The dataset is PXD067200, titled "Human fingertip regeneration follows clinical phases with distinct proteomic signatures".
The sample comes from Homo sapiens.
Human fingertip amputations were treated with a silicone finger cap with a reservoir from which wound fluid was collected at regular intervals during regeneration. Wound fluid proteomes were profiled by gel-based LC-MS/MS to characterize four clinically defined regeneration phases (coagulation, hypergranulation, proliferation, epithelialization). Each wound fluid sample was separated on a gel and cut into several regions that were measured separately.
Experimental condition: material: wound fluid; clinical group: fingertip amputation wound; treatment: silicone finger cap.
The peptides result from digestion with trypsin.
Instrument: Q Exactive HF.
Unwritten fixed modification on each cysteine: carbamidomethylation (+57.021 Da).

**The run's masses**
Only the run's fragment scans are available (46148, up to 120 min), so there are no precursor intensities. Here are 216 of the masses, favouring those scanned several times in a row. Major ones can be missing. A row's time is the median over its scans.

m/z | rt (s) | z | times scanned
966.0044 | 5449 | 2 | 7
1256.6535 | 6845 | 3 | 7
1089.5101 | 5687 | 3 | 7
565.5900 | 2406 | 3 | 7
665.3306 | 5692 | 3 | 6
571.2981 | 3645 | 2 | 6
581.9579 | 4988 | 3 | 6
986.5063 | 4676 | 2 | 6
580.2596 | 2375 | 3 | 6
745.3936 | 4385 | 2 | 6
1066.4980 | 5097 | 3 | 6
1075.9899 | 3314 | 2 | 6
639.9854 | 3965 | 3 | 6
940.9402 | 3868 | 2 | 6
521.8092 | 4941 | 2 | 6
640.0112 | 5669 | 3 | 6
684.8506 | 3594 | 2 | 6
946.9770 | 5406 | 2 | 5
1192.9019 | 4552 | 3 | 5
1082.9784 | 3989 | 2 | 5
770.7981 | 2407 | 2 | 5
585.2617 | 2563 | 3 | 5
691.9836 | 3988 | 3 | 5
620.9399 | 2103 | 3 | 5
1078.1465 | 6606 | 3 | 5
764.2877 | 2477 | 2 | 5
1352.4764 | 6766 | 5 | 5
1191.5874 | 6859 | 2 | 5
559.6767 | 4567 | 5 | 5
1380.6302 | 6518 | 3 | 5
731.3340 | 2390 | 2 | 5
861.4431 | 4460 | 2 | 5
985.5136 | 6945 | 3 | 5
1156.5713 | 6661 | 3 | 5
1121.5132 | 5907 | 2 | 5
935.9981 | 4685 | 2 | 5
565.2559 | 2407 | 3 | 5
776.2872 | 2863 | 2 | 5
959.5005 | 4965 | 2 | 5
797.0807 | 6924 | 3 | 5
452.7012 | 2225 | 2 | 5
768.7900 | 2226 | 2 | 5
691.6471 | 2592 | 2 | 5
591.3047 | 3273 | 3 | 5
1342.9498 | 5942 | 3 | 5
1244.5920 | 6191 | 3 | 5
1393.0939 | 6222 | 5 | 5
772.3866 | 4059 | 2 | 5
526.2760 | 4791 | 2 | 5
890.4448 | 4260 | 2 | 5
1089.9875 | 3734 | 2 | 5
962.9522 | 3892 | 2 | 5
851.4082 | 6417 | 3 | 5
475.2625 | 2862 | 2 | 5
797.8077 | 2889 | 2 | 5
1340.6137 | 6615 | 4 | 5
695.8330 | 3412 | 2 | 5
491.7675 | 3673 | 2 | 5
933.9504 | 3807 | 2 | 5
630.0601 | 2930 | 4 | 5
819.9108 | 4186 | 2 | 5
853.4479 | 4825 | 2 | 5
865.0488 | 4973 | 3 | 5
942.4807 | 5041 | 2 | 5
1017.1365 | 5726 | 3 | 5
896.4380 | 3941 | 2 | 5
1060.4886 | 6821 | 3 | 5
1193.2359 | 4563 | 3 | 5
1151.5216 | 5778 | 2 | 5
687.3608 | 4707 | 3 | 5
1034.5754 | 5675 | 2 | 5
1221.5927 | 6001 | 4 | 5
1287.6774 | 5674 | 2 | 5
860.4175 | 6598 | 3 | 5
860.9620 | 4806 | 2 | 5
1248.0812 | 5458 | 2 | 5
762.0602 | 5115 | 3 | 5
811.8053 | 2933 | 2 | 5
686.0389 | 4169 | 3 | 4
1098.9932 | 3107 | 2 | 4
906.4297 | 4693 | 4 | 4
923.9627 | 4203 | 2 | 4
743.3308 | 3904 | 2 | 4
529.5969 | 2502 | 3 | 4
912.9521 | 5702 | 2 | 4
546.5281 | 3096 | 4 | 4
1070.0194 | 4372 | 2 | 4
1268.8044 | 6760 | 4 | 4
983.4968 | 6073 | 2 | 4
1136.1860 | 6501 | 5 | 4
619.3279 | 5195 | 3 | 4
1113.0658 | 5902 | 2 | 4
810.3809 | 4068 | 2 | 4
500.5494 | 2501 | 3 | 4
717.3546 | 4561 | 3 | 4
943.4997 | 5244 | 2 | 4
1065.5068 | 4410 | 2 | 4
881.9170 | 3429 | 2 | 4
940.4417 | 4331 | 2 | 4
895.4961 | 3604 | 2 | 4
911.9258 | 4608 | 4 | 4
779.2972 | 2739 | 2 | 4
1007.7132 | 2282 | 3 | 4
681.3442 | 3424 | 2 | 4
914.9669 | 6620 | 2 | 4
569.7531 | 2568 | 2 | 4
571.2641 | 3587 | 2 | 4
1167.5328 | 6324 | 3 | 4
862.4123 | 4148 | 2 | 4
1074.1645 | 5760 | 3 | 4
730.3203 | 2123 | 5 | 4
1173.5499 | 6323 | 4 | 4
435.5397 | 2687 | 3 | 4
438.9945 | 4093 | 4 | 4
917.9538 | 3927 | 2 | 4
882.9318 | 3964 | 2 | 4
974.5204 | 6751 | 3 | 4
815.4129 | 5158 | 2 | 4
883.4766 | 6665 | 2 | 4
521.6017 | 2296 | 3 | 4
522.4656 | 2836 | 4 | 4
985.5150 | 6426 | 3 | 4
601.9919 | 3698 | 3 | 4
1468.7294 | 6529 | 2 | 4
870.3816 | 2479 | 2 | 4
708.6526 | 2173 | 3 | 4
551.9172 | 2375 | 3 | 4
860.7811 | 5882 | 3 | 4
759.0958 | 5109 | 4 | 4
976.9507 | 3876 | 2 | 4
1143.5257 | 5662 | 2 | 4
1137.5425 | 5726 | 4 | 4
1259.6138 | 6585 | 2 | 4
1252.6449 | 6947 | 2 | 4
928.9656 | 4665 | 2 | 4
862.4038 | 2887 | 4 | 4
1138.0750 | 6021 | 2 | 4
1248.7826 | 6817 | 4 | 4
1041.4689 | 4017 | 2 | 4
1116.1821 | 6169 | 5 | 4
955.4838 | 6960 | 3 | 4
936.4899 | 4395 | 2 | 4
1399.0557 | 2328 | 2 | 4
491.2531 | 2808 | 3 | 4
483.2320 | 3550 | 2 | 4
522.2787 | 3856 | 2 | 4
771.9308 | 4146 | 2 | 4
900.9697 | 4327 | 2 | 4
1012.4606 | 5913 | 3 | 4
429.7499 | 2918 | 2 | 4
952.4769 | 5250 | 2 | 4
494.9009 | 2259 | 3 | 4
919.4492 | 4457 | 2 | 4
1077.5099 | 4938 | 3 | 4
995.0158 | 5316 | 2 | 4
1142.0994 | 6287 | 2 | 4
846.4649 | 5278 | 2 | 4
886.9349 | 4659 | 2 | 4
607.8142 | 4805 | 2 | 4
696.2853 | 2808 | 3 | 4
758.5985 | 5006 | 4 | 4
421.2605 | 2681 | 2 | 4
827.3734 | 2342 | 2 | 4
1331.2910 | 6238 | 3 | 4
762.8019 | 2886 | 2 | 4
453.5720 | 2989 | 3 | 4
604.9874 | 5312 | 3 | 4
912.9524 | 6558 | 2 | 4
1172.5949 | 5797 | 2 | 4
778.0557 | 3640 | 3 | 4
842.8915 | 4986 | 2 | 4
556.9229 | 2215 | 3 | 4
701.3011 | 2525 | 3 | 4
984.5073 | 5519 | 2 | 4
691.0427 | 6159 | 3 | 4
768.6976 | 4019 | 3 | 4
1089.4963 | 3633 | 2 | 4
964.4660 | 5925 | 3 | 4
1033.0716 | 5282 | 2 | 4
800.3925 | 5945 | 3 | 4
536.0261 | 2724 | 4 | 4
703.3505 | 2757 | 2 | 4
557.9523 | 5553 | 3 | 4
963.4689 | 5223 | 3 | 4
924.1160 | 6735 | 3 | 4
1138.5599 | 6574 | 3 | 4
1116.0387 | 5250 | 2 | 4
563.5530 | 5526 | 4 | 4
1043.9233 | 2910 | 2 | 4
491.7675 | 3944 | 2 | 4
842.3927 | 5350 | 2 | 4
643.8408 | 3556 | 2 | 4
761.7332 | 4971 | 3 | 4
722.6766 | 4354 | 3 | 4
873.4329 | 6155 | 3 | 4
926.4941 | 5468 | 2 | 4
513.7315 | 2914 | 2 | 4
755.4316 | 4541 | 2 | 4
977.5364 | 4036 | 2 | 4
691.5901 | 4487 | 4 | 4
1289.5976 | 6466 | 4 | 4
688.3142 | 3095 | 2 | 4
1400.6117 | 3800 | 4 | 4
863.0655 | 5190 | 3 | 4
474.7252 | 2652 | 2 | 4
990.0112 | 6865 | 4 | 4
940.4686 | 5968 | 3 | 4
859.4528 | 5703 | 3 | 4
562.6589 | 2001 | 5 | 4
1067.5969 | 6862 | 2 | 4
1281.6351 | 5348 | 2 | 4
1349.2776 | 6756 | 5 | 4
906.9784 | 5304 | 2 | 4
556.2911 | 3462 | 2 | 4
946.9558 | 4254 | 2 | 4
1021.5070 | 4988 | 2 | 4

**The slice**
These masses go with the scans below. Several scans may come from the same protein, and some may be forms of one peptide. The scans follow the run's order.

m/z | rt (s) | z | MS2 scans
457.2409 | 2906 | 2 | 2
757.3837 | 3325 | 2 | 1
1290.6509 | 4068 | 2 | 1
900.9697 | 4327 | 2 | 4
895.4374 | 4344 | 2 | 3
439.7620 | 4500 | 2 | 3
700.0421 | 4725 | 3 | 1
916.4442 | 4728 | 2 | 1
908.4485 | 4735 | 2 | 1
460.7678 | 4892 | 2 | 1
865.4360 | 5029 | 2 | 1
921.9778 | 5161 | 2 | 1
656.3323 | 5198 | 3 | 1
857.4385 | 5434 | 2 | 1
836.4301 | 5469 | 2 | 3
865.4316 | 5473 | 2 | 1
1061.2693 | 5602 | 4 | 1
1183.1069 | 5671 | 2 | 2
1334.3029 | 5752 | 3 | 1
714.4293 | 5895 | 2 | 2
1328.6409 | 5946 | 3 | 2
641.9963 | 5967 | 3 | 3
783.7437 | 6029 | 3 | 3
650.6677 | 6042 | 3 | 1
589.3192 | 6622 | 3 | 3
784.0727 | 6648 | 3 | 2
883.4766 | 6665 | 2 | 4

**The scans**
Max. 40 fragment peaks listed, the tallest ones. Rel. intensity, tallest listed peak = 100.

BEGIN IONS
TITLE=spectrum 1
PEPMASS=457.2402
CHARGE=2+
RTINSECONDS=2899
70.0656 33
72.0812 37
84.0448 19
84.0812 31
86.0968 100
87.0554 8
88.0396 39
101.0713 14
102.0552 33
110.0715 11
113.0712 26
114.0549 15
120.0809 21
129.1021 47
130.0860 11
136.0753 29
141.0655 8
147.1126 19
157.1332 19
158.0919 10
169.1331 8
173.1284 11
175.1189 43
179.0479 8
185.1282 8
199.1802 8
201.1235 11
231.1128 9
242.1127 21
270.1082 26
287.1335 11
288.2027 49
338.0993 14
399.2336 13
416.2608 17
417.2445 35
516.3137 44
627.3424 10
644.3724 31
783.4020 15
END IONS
Suggested sequence: [+26.0157]-NEQVEIR (90%)
Assignments:
72.08: immonium V
84.04: immonium E-H2O
86.10: immonium L/I
87.06: immonium N
101.07: immonium Q
102.06: immonium E
113.07: a1
141.07: b1
158.09: y1-NH3
175.12: y1
242.11: a2
270.11: b2
288.20: y2
399.23: y3-H2O
417.24: y3
516.31: y4
627.34: y5-NH3
644.37: y5

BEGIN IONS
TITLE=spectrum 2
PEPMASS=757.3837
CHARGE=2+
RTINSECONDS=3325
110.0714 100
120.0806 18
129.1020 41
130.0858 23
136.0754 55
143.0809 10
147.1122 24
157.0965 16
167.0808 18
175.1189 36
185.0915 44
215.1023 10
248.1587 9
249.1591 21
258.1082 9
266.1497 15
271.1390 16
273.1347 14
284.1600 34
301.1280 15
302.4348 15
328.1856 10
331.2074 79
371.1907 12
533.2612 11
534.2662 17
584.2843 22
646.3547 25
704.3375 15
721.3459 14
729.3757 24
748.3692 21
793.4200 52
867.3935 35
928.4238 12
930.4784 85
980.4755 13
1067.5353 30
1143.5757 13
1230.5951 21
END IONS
Suggested sequence: [+42.0106]-AAVYHHFISDGVR (80%)
Assignments:
110.07: immonium H
120.08: immonium F
136.08: immonium Y
157.10: a2
167.08: b2-H2O
175.12: y1
185.09: b2
266.15: b3-H2O
273.13: internal YH-CO
284.16: b3
301.13: internal YH
331.21: y3
533.26: y5
534.27: y9++
584.28: b5
646.35: y6
721.35: b6
748.37: parent-H2O++
793.42: y7
930.48: y8
1067.54: y9
1230.60: y10

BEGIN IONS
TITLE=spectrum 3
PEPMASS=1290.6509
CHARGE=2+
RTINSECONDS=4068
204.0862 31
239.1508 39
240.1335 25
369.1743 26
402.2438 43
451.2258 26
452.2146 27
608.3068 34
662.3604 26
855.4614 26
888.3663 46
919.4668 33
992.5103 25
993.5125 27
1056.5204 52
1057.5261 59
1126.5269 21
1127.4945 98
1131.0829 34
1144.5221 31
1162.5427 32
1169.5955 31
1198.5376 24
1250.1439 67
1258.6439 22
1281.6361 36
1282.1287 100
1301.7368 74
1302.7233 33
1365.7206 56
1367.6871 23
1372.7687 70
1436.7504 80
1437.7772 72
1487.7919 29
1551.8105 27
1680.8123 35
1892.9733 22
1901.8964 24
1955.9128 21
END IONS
Suggested sequence: QKPDGVFQEDAPVIHQEM[+15.9949]IGGLR (90%)
Assignments:
239.15: b2-H2O
240.13: b2-NH3
369.17: internal PDGV
402.24: y4
451.23: b4-H2O
452.21: b4-NH3
608.31: b6-NH3
662.36: y6
855.46: y8-CH4SO
919.47: y8
1056.52: y9
1057.53: y9 isotope
1126.53: b10-H2O
1127.49: b10-NH3
1144.52: b10
1162.54: y21++
1169.60: y10
1198.54: b11-NH3
1258.64: parent-CH4SO++
1281.64: parent-H2O++
1282.13: parent-NH3++
1365.72: y12
1372.77: y13-CH4SO
1436.75: y13
1487.79: y14-CH4SO
1551.81: y14
1680.81: y15
1901.90: b17-NH3
1955.91: y17

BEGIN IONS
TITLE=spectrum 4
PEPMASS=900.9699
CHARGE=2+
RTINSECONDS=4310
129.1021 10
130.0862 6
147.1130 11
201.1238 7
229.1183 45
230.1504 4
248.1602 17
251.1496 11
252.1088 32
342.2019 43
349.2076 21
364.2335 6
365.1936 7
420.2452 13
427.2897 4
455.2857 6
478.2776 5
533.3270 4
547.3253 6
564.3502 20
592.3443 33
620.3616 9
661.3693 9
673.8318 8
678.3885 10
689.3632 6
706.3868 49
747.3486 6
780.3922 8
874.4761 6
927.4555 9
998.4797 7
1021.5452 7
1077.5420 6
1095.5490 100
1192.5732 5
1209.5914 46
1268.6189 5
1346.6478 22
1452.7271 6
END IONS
Suggested sequence: VELLHNPAFCSLATTK (99%)
Assignments:
129.10: y1-H2O
130.09: y1-NH3
147.11: y1
201.12: a2
229.12: b2
230.15: y2-H2O
248.16: y2
251.15: internal LH
252.11: internal HN
342.20: b3
349.21: y3
364.23: internal LLH
365.19: internal LHN
420.25: y4
427.29: a4
455.29: b4
478.28: internal LLHN
533.33: y5
564.35: a5
592.34: b5
620.36: y6
673.83: y12++
678.39: a6
689.36: b6-NH3
706.39: b6
780.39: y7
874.48: b8
927.46: y8
1021.55: b9
1077.54: y10-H2O
1095.55: y10
1192.57: y11-NH3
1209.59: y11
1268.62: b11
1346.65: y12
1452.73: b13

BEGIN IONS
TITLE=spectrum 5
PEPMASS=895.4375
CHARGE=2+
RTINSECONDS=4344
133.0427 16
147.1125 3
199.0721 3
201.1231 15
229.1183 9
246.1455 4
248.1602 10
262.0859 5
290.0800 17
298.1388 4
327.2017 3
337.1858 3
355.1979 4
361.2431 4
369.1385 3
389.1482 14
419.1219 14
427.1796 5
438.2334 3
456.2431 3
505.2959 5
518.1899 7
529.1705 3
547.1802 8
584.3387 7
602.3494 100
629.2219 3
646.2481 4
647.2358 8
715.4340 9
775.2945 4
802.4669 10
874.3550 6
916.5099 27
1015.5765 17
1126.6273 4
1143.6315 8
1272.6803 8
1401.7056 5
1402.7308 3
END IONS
Suggested sequence: DICEEQVNSLPGSITK (99%)
Assignments:
133.04: immonium C(cam)
147.11: y1
201.12: a2
229.12: b2
248.16: y2
262.09: internal CE-CO
290.08: internal CE
355.20: internal SLPG
361.24: y3
389.15: b3
419.12: internal CEE
456.24: internal PGSIT
505.30: y5
518.19: b4
547.18: internal CEEQ
584.34: y6-H2O
602.35: y6
629.22: b5-H2O
647.24: b5
715.43: y7
775.29: b6
802.47: y8
874.36: b7
916.51: y9
1015.58: y10
1143.63: y11
1272.68: y12
1401.71: y13

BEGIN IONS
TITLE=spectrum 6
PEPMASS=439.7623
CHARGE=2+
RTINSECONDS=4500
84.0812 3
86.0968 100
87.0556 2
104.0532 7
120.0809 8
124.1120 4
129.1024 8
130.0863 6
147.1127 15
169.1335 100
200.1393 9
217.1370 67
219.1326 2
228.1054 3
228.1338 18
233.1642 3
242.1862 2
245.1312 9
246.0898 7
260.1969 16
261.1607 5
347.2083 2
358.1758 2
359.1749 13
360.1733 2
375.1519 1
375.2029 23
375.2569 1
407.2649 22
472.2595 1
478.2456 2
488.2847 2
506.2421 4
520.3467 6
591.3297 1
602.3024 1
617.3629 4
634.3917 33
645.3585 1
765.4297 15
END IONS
Suggested sequence: LMNIFLK (99%)
Assignments:
84.08: immonium K-NH3
86.10: immonium L/I
87.06: immonium N
104.05: immonium M
120.08: immonium F
129.10: y1-H2O
130.09: y1-NH3
147.11: y1
200.14: internal NI-CO
217.14: a2
228.13: internal NI
233.16: internal IF-CO
242.19: y2-H2O
245.13: b2
246.09: internal MN
260.20: y2
261.16: internal IF
359.17: b3
375.20: internal NIF
407.26: y3
472.26: b4
488.28: internal NIFL
506.24: internal MNIF
520.35: y4
602.30: b5-NH3
617.36: y5-NH3
634.39: y5
765.43: y6

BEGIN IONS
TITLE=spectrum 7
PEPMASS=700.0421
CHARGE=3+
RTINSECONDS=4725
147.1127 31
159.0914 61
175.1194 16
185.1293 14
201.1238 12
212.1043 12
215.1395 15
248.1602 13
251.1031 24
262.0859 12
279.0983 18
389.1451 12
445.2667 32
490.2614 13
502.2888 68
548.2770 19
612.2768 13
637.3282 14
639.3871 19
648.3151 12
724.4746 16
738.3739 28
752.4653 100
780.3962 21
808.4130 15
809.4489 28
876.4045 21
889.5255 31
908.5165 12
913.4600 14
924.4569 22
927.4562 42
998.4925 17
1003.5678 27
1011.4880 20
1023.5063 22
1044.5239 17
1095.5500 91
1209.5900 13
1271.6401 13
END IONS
Relative to scan 4, the neutral mass is about 297.18 Da heavier. The peaks in common include scan 4's y1, y2, y7, y8, y10 and y11. Moved by the same mass: that scan's b3 to 639.39 (b5 here), b4 to 752.47 (b6 here), b5 to 889.53 (b7 here), b6 to 1003.57 (b8 here).
Suggested sequence: [+42.0106]-VRVELLHNPAFCSLATTK (60%)
Assignments:
147.11: y1
185.13: internal LA
201.12: internal SL
212.10: internal NP
248.16: y2
445.27: b7++
502.29: b8++
548.28: y10++
639.39: b5
724.47: a6
752.47: b6
780.40: y7
889.53: b7
927.46: y8
998.49: y9
1003.57: b8
1095.55: y10
1209.59: y11

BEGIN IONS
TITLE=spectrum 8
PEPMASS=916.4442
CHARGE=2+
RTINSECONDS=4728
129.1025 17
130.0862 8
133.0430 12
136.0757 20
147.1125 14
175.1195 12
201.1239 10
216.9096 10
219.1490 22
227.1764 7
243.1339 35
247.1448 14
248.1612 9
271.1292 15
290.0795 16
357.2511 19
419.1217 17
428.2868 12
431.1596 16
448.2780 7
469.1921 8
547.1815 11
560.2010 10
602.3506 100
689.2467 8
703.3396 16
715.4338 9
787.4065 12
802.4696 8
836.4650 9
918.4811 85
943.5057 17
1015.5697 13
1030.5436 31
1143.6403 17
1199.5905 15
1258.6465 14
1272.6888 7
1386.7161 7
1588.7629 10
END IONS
Compared with scan 5, the neutral mass is about 42.01 Da heavier. Shared peaks include that scan's y1, y2, y6, y7, y8, y10, y11 and y12. Shifted by that mass: scan 5's b2 to 271.13, b3 to 431.16, b4 to 560.20, b5 to 689.25.
Suggested sequence: [+42.0106]-DICEEQVNSLPGSITK (85%)
Assignments:
129.10: y1-H2O
130.09: y1-NH3
133.04: immonium C(cam)
147.11: y1
243.13: a2
248.16: y2
271.13: b2
419.12: internal CEE
431.16: b3
448.28: y4
547.18: internal CEEQ
560.20: b4
602.35: y6
689.25: b5
715.43: y7
802.47: y8
1015.57: y10
1143.64: y11
1272.69: y12

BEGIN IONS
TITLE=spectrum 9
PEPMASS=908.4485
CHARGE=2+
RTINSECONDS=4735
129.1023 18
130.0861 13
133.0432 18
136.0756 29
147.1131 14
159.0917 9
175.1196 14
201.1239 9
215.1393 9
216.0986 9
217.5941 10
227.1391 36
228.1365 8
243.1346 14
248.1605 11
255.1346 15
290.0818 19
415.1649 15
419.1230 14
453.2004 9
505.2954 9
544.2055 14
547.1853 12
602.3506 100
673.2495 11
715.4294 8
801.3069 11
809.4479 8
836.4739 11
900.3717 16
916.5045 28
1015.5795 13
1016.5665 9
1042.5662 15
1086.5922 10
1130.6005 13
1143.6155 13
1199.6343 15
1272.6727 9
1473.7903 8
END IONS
Against scan 5, the neutral mass is about 26.02 Da heavier. The peaks in common include scan 5's y2, y5, y6, y7, y9, y10, y11 and y12. Moved by the same mass: scan 5's b2 to 255.13, b3 to 415.16, b4 to 544.21, b5 to 673.25, b6 to 801.31.
Suggested sequence: [+26.0157]-DICEEQVNSLPGSITK (90%)
Assignments:
129.10: y1-H2O
130.09: y1-NH3
133.04: immonium C(cam)
147.11: y1
201.12: internal SL
215.14: internal IT
227.14: a2
248.16: y2
255.13: b2
290.08: internal CE
415.16: b3
419.12: internal CEE
505.30: y5
544.21: b4
602.35: y6
673.25: b5
715.43: y7
801.31: b6
900.37: b7
916.50: y9
1015.58: y10
1143.62: y11
1272.67: y12

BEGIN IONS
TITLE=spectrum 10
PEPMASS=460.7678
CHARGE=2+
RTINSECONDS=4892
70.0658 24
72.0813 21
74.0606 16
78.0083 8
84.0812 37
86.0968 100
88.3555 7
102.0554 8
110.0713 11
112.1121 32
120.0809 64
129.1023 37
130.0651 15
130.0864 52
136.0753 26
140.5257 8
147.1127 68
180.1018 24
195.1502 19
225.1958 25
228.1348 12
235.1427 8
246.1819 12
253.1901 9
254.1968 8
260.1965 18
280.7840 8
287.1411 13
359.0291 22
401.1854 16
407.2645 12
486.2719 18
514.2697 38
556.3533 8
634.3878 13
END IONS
Compared with scan 6, the neutral mass is about 42.01 Da heavier. Recurring here: scan 6's y1, y2, y3 and y5. Moved by the same mass: that scan's b2 to 287.14, b3 to 401.19, b4 to 514.27.
Suggested sequence: [+26.0157]-LM[+15.9949]NIFLK (90%)
Assignments:
84.08: immonium K-NH3
86.10: immonium L/I
112.11: a1
120.08: immonium F
129.10: y1-H2O
130.09: y1-NH3
147.11: y1
228.13: internal NI
260.20: y2
287.14: b2
401.19: b3
407.26: y3
486.27: a4
514.27: b4
634.39: y5

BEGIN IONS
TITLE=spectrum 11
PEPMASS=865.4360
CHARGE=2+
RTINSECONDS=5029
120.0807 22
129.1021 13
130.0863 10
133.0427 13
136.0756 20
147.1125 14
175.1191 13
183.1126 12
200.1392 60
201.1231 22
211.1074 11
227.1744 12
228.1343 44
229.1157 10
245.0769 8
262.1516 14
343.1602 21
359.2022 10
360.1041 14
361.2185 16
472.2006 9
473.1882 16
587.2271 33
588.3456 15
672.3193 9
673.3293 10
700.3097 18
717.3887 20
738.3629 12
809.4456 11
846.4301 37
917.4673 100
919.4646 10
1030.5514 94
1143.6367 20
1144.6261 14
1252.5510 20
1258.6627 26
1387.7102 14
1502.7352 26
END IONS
Suggested sequence: NLDEDIIAEENIVSR (99%)
Assignments:
175.12: y1
200.14: a2
201.12: internal LD-CO
211.11: b2-NH3
227.17: internal II
228.13: b2
229.12: internal LD
245.08: internal DE
262.15: y2
343.16: b3
360.10: internal DED
361.22: y3
472.20: b4
473.19: internal LDED
587.23: b5
588.35: y5
672.32: a6
700.31: b6
717.39: y6
846.43: y7
917.47: y8
1030.55: y9
1143.64: y10
1258.66: y11
1387.71: y12
1502.74: y13

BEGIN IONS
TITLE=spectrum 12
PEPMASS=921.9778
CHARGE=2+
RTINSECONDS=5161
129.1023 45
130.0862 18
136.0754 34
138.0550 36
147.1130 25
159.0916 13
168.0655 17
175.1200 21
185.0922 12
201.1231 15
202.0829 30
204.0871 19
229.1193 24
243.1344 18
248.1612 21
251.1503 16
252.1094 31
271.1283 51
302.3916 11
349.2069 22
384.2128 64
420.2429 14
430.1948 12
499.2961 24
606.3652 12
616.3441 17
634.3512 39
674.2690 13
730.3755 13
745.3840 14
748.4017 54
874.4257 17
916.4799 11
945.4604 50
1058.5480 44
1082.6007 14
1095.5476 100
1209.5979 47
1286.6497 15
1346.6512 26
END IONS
Against scan 4, this peptide measures about 42.02 Da heavier. Shared peaks include scan 4's y1, y2, y3, y4, y10, y11 and y12. Shifted by that mass: scan 4's b2 to 271.13, b3 to 384.21, b5 to 634.35, b6 to 748.40, b8 to 916.48.
Suggested sequence: [+42.0106]-VELLHNPAFCSLATTK (90%)
Assignments:
129.10: y1-H2O
130.09: y1-NH3
147.11: y1
201.12: internal SL
243.13: a2
248.16: y2
251.15: internal LH
252.11: internal HN
271.13: b2
349.21: y3
384.21: b3
420.24: y4
616.34: b5-H2O
634.35: b5
730.38: y13++
748.40: b6
916.48: b8
1095.55: y10
1209.60: y11
1346.65: y12

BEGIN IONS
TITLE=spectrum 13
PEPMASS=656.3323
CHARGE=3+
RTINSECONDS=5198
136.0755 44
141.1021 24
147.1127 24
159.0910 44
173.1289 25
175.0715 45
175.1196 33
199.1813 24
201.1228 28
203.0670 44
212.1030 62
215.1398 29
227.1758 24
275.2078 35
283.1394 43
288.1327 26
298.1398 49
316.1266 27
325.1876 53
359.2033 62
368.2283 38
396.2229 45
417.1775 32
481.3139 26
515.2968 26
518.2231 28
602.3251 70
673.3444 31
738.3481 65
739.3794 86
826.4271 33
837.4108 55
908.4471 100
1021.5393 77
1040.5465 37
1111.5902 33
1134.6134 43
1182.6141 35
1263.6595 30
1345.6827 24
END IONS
Suggested sequence: unidentified

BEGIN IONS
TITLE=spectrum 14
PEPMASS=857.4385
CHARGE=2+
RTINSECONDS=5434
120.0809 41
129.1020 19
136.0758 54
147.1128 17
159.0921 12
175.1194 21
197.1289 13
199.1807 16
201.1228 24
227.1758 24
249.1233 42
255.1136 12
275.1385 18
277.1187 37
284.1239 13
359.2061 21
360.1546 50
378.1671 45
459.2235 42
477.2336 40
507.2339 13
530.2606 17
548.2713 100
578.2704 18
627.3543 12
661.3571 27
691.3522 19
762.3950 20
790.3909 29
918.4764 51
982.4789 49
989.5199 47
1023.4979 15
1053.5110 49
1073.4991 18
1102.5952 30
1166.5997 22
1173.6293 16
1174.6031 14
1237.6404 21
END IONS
Suggested sequence: [+26.0157]-SYTVAIAGYALAQM[+15.9949]GR (85%)
Assignments:
136.08: immonium Y
175.12: y1
201.12: internal TV
249.12: a2
277.12: b2
360.15: b3-H2O
378.17: b3
459.22: b4-H2O
477.23: b4
507.23: y4
530.26: b5-H2O
548.27: b5
578.27: y5
627.35: y6-CH4SO
661.36: b6
691.35: y6
762.40: y7
918.48: y9-CH4SO
982.48: y9
989.52: y10-CH4SO
1053.51: y10
1102.60: y11-CH4SO
1166.60: y11
1237.64: y12

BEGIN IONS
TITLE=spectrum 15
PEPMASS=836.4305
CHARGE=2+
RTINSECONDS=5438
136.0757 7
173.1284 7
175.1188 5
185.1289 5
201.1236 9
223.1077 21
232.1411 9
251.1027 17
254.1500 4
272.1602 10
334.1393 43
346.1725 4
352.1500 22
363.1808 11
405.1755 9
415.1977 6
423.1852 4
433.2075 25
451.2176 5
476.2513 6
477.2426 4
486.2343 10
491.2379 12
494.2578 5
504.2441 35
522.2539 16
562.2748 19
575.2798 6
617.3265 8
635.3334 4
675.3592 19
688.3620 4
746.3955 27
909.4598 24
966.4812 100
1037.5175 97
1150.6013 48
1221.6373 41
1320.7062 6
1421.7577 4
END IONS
Suggested sequence: SYTVAIAGYALAQMGR (99%)
Assignments:
136.08: immonium Y
173.13: internal TV-CO
175.12: y1
185.13: internal AI
201.12: internal TV
223.11: a2
232.14: y2
251.10: b2
254.15: internal TVA-H2O
272.16: internal TVA
334.14: b3-H2O
352.15: b3
363.18: y3
433.21: b4-H2O
451.22: b4
491.24: y4
494.26: a5
504.24: b5-H2O
522.25: b5
562.27: y5
617.33: b6-H2O
635.33: b6
675.36: y6
688.36: b7-H2O
746.40: y7
909.46: y8
966.48: y9
1037.52: y10
1150.60: y11
1221.64: y12
1320.71: y13
1421.76: y14

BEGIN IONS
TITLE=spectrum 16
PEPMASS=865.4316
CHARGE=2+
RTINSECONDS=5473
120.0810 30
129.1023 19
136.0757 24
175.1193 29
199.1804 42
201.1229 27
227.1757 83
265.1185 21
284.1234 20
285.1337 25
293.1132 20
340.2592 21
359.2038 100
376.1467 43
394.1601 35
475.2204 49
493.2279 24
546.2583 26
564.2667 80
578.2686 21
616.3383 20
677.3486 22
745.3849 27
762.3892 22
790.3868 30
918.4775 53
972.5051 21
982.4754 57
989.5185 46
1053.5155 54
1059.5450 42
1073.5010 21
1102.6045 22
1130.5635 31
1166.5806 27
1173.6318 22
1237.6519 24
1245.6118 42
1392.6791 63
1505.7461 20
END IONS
Relative to scan 14, the neutral mass is about 15.99 Da heavier. Recurring here: that scan's y1, y5, y7, y9, y10, y11 and y12. Moved by the same mass: scan 14's b2 to 293.11, b3 to 394.16, b4 to 493.23, b5 to 564.27, b6 to 677.35.
Suggested sequence: [+42.0106]-SYTVAIAGYALAQM[+15.9949]GR (80%)
Assignments:
136.08: immonium Y
175.12: y1
201.12: internal TV
265.12: a2
293.11: b2
376.15: b3-H2O
394.16: b3
475.22: b4-H2O
493.23: b4
546.26: b5-H2O
564.27: b5
578.27: y5
677.35: b6
762.39: y7
918.48: y9-CH4SO
982.48: y9
989.52: y10-CH4SO
1053.52: y10
1102.60: y11-CH4SO
1166.58: y11
1173.63: y12-CH4SO
1237.65: y12

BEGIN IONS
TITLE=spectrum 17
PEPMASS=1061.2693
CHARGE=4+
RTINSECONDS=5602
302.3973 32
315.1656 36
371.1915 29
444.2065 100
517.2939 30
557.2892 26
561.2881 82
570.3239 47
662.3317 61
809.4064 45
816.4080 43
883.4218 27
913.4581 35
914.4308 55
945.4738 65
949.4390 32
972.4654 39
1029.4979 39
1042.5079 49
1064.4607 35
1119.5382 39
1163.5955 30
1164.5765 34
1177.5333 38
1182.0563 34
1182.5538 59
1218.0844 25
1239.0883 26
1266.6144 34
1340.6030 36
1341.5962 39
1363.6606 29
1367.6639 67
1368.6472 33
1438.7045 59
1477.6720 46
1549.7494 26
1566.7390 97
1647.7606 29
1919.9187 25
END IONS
Suggested sequence: LKHLIVTPSGCGEQN[+0.9840]M[+15.9949]IGMTPTVIAVHYLDETEQWEK (45%) / LKHLIVTPSGCGEQ[+0.9840]NM[+15.9949]IGMTPTVIAVHYLDETEQWEK (10%)
Assignments (best match):
809.41: b15-H2O++
883.42: b16-NH3++
949.44: y7
972.47: y16-NH3++
1029.50: y17++
1042.51: b19++
1064.46: y8
1177.53: y9
1340.60: y10
1341.60: y10 isotope
1477.67: y11
1647.76: y13

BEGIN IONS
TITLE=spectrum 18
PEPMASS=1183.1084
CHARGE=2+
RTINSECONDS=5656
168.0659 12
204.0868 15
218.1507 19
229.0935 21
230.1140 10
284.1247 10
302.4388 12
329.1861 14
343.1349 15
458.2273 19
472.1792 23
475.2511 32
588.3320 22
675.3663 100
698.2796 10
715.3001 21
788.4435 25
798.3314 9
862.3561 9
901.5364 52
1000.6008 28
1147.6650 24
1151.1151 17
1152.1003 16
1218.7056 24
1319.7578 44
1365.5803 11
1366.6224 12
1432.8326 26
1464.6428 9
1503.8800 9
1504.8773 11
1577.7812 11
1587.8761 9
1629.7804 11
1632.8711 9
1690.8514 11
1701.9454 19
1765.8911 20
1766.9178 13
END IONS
Suggested sequence: NNNEKDM[+15.9949]ALTAFVLISLQEAK (99%)
Assignments:
218.15: y2
229.09: b2
329.19: y3-H2O
343.13: b3
458.23: y4-NH3
472.18: b4
475.25: y4
588.33: y5
675.37: y6
698.28: b6-NH3
715.30: b6
788.44: y7
901.54: y8
1000.60: y9
1147.67: y10
1151.12: parent-CH4SO++
1218.71: y11
1319.76: y12
1432.83: y13
1503.88: y14
1504.88: y14 isotope
1577.78: b14
1690.85: b15
1701.95: y16-CH4SO

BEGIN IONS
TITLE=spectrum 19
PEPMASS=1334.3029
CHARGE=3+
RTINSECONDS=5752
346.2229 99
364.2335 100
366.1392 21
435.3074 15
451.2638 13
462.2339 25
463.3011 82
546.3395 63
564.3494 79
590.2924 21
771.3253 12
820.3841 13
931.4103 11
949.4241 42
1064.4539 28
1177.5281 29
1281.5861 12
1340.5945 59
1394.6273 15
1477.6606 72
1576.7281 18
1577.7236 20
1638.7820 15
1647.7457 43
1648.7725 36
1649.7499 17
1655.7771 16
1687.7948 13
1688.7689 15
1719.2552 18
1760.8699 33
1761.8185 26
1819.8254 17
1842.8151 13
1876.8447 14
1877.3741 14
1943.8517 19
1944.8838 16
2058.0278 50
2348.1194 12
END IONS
Suggested sequence: HLIVTPSGCGEQN[+0.9840]M[+15.9949]IGMTPTVIAVHYLDETEQWEK (75%) / HLIVTPSGCGEQ[+0.9840]NM[+15.9949]IGMTPTVIAVHYLDETEQWEK (20%)
Assignments (best match):
346.22: b3-H2O
364.23: b3
435.31: a4
462.23: y3
463.30: b4
546.34: b5-H2O
564.35: b5
590.29: y4
771.33: b14++
820.38: y6
931.41: y7-H2O
949.42: y7
1064.45: y8
1177.53: y9
1340.59: y10
1394.63: b13
1477.66: y11
1576.73: y12
1577.72: y12 isotope
1647.75: y13
1719.26: y30++
1760.87: y14
1761.82: b32-NH3++
1842.82: b17
1943.85: b18
2058.03: y17

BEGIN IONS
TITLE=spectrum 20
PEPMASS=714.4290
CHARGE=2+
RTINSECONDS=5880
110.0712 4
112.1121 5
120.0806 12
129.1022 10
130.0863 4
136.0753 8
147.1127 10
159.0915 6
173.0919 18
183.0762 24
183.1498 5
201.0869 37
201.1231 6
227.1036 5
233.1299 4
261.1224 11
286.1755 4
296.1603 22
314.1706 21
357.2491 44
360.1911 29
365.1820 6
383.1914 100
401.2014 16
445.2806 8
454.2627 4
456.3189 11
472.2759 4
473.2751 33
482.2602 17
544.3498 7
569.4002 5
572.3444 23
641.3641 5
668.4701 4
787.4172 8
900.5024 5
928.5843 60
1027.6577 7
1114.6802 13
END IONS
Suggested sequence: [+26.0157]-SSLSVPYVIVPLK (85%)
Assignments:
129.10: y1-H2O
130.09: y1-NH3
136.08: immonium Y
147.11: y1
173.09: a2
183.08: b2-H2O
201.09: b2
201.12: internal SL
233.13: internal PY-CO
261.12: internal PY
286.18: a3
296.16: b3-H2O
314.17: b3
357.25: y3
360.19: internal VPY
383.19: b4-H2O
401.20: b4
456.32: y4
473.28: internal PYVI
482.26: b5-H2O
569.40: y5
572.34: internal PYVIV
668.47: y6
928.58: y8
1027.66: y9
1114.68: y10

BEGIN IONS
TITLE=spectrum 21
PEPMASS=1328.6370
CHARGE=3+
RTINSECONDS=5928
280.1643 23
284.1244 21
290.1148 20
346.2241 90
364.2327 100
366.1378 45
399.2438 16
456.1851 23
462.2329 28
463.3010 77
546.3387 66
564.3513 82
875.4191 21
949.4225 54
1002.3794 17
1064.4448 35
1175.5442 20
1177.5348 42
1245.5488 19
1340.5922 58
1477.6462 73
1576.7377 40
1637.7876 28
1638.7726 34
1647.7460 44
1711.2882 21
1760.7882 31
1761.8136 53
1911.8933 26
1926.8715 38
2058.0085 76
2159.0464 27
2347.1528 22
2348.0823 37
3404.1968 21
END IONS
Suggested sequence: HLIVTPSGCGEQNMIGMTPTVIAVHYLDETEQWEK (90%)
Assignments:
290.11: internal GMT
346.22: b3-H2O
364.23: b3
462.23: y3
463.30: b4
546.34: b5-H2O
564.35: b5
949.42: y7
1064.44: y8
1177.53: y9
1340.59: y10
1477.65: y11
1576.74: y12
1637.79: b15
1647.75: y13
1761.81: b32++
1926.87: b18
2058.01: y17
2159.05: y18
2347.15: y20

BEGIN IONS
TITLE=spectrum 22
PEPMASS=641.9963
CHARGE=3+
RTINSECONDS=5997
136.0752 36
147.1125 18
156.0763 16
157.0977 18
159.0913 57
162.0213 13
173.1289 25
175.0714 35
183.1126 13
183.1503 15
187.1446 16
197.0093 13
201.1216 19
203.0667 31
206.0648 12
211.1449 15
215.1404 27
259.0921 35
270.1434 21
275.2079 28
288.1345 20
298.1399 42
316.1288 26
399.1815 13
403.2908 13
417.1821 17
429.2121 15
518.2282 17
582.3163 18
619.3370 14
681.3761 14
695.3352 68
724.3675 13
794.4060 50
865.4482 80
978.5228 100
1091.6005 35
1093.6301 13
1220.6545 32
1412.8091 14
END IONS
Suggested sequence: DSITTWEILAVSMSDKK (99%)
Assignments:
147.11: y1
159.09: immonium W
173.13: internal SI-CO
175.07: a2
183.11: internal SI-H2O
187.14: internal IT-CO
201.12: internal SI
203.07: b2
215.14: internal IT
275.21: y2
288.13: internal TW
298.14: b3-H2O
316.13: internal WE
399.18: b4-H2O
429.21: internal WEI
695.34: y6
794.41: y7
865.45: y8
978.52: y9
1091.60: y10
1220.65: y11

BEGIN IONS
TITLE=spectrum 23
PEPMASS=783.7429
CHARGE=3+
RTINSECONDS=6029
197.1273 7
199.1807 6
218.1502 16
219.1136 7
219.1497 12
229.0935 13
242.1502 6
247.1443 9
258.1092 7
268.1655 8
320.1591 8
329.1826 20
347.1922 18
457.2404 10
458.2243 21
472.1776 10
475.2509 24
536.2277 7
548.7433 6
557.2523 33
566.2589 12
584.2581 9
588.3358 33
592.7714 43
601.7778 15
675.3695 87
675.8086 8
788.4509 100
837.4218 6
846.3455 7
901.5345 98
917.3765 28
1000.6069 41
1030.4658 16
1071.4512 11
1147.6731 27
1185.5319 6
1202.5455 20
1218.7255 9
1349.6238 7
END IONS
Relative to scan 18, the neutral mass is about 16.00 Da lighter. The peaks in common include scan 18's y4, y5, y6, y7, y8, y9, y10 and y11.
Suggested sequence: NNNEKDMALTAFVLISLQEAK (99%)
Assignments:
218.15: y2
219.11: internal AF
219.15: internal FV-CO
229.09: b2
242.15: internal LQ
247.14: internal FV
258.11: internal QE
320.16: internal TAF
329.18: y3-H2O
347.19: y3
457.24: y4-H2O
458.22: y4-NH3
472.18: b4
475.25: y4
557.25: b10-H2O++
566.26: b10++
588.34: y5
592.77: b11-H2O++
601.78: b11++
675.37: y6
788.45: y7
846.35: b7
901.53: y8
917.38: b8
1000.61: y9
1030.47: b9
1147.67: y10
1185.53: b11-NH3
1202.55: b11
1218.73: y11
1349.62: b12

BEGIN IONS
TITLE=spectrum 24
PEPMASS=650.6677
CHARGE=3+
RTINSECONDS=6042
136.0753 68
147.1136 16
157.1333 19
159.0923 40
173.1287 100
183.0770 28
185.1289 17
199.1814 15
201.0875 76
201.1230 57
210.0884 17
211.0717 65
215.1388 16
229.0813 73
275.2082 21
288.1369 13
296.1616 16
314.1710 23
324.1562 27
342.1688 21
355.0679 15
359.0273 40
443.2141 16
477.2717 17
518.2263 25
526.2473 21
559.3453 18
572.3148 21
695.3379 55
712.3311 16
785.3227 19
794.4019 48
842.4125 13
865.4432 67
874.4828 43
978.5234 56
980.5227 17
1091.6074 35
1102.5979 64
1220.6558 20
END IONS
Against scan 22, the neutral mass is about 26.01 Da heavier. Shared peaks include that scan's y1, y2, y6, y7, y8, y9, y10 and y11. Shifted by that mass: scan 22's b2 to 229.08.
Suggested sequence: [+26.0157]-DSITTWEILAVSMSDKK (90%)
Assignments:
147.11: y1
157.13: internal LA-CO
159.09: immonium W
173.13: internal SI-CO
185.13: internal LA
201.09: a2
201.12: internal SI
211.07: b2-H2O
215.14: internal IT
229.08: b2
275.21: y2
314.17: a3
324.16: b3-H2O
342.17: b3
443.21: b4
477.27: y4
518.23: internal TTWE
526.25: b5-H2O
695.34: y6
712.33: b6-H2O
794.40: y7
865.44: y8
978.52: y9
1091.61: y10
1220.66: y11

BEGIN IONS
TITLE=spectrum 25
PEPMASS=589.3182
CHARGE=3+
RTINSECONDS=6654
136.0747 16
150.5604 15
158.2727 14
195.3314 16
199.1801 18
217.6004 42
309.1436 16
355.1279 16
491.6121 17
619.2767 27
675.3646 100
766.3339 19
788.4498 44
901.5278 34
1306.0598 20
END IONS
Relative to scan 18, the neutral mass is about 599.27 Da lighter. The peaks in common include scan 18's y6, y7 and y8.
Suggested sequence: DM[+15.9949]ALTAFVLISLQEAK (90%)
Assignments:
619.28: b6
675.36: y6
766.33: b7
788.45: y7
901.53: y8

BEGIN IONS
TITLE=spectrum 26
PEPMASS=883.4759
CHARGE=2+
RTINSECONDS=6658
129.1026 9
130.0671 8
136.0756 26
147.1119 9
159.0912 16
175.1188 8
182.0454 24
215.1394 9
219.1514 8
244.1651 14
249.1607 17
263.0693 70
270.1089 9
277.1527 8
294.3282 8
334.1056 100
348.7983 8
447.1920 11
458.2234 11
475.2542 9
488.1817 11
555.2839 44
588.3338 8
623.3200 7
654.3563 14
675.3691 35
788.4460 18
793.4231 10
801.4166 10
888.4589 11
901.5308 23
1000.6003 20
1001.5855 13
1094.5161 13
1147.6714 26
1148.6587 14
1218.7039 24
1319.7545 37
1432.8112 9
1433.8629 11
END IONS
Same neutral mass as scan 25, in a different charge state and at about the same time. The peaks in common include that scan's y6, y7 and y8.
Suggested sequence: DM[+15.9949]ALTAFVLISLQEAK (99%)
Assignments:
129.10: y1-H2O
147.11: y1
215.14: internal LT
263.07: b2
270.11: b3-CH4SO
334.11: b3
447.19: b4
458.22: y4-NH3
475.25: y4
588.33: y5
675.37: y6
788.45: y7
801.42: b8-CH4SO
901.53: y8
1000.60: y9
1147.67: y10
1218.70: y11
1319.75: y12

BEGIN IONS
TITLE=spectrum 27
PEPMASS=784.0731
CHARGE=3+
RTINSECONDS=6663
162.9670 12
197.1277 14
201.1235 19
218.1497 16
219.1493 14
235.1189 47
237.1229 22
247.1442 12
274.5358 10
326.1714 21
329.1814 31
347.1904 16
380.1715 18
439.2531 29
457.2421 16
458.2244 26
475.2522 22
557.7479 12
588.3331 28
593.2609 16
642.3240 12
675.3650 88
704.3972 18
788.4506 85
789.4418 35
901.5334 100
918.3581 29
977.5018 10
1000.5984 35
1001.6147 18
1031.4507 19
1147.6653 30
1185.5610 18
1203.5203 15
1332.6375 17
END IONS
Suggested sequence: N[+0.9840]NNEKDMALTAFVLISLQEAK (40%) / NN[+0.9840]NEKDMALTAFVLISLQEAK (35%) / NNN[+0.9840]EKDMALTAFVLISLQEAK (15%)
Assignments (best match):
201.12: y2-NH3
218.15: y2
219.15: internal FV-CO
247.14: internal FV
329.18: y3-H2O
347.19: y3
457.24: y4-H2O
458.22: y4-NH3
475.25: y4
557.75: b10-H2O++
588.33: y5
593.26: b11-H2O++
675.37: y6
788.45: y7
901.53: y8
918.36: b8
1000.60: y9
1031.45: b9
1147.67: y10
1203.52: b11

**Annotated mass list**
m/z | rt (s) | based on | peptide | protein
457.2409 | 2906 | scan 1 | [+26.0157]-NEQVEIR | C3
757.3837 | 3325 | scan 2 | [+42.0106]-AAVYHHFISDGVR (uncertain) | C3, if the peptide is right
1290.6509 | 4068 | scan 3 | QKPDGVFQEDAPVIHQEM[+15.9949]IGGLR | C3
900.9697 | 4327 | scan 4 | VELLHNPAFCSLATTK | C3
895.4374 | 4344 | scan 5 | DICEEQVNSLPGSITK | C3
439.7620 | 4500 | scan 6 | LMNIFLK | C3
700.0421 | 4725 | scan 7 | [+42.0106]-VRVELLHNPAFCSLATTK (uncertain) | C3, if the peptide is right
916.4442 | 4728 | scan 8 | [+42.0106]-DICEEQVNSLPGSITK | C3
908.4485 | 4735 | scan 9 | [+26.0157]-DICEEQVNSLPGSITK | C3
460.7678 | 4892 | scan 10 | [+26.0157]-LM[+15.9949]NIFLK | C3
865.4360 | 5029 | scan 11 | NLDEDIIAEENIVSR | C3
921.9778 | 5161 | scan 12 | [+42.0106]-VELLHNPAFCSLATTK | C3
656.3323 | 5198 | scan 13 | unknown | -
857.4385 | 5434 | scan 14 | [+26.0157]-SYTVAIAGYALAQM[+15.9949]GR | C3
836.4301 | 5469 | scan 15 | SYTVAIAGYALAQMGR | C3
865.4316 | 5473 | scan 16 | [+42.0106]-SYTVAIAGYALAQM[+15.9949]GR (uncertain) | C3, if the peptide is right
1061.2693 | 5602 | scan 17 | LKHLIVTPSGCGEQN[+0.9840]M[+15.9949]IGMTPTVIAVHYLDETEQWEK (only a guess) | C3, if the peptide is right
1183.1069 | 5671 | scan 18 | NNNEKDM[+15.9949]ALTAFVLISLQEAK | C3
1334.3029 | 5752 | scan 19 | HLIVTPSGCGEQN[+0.9840]M[+15.9949]IGMTPTVIAVHYLDETEQWEK (site uncertain) | C3
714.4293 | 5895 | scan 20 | [+26.0157]-SSLSVPYVIVPLK | C3
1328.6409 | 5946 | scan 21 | HLIVTPSGCGEQNMIGMTPTVIAVHYLDETEQWEK | C3
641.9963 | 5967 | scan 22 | DSITTWEILAVSMSDKK | C3
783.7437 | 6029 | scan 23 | NNNEKDMALTAFVLISLQEAK | C3
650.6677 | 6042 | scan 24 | [+26.0157]-DSITTWEILAVSMSDKK | C3
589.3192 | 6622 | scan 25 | DM[+15.9949]ALTAFVLISLQEAK | C3
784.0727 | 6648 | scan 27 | N[+0.9840]NNEKDMALTAFVLISLQEAK (site uncertain) | C3
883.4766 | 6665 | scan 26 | DM[+15.9949]ALTAFVLISLQEAK | C3

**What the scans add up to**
- Scans 1, 3, 4, 5, 6, 8, 9, 10, 11, 12, 14, 15, 18, 19, 20, 21, 22, 23, 24, 25, 26 and 27: 12 peptides of Complement C3 (C3, P01024). These scans cover residues 750-764, 790-813, 842-848, 864-879, 892-904, 1002-1036, 1112-1171 and 1186-1201 of its 1663 residues. Scans 2, 7, 16 and 17 may belong here too.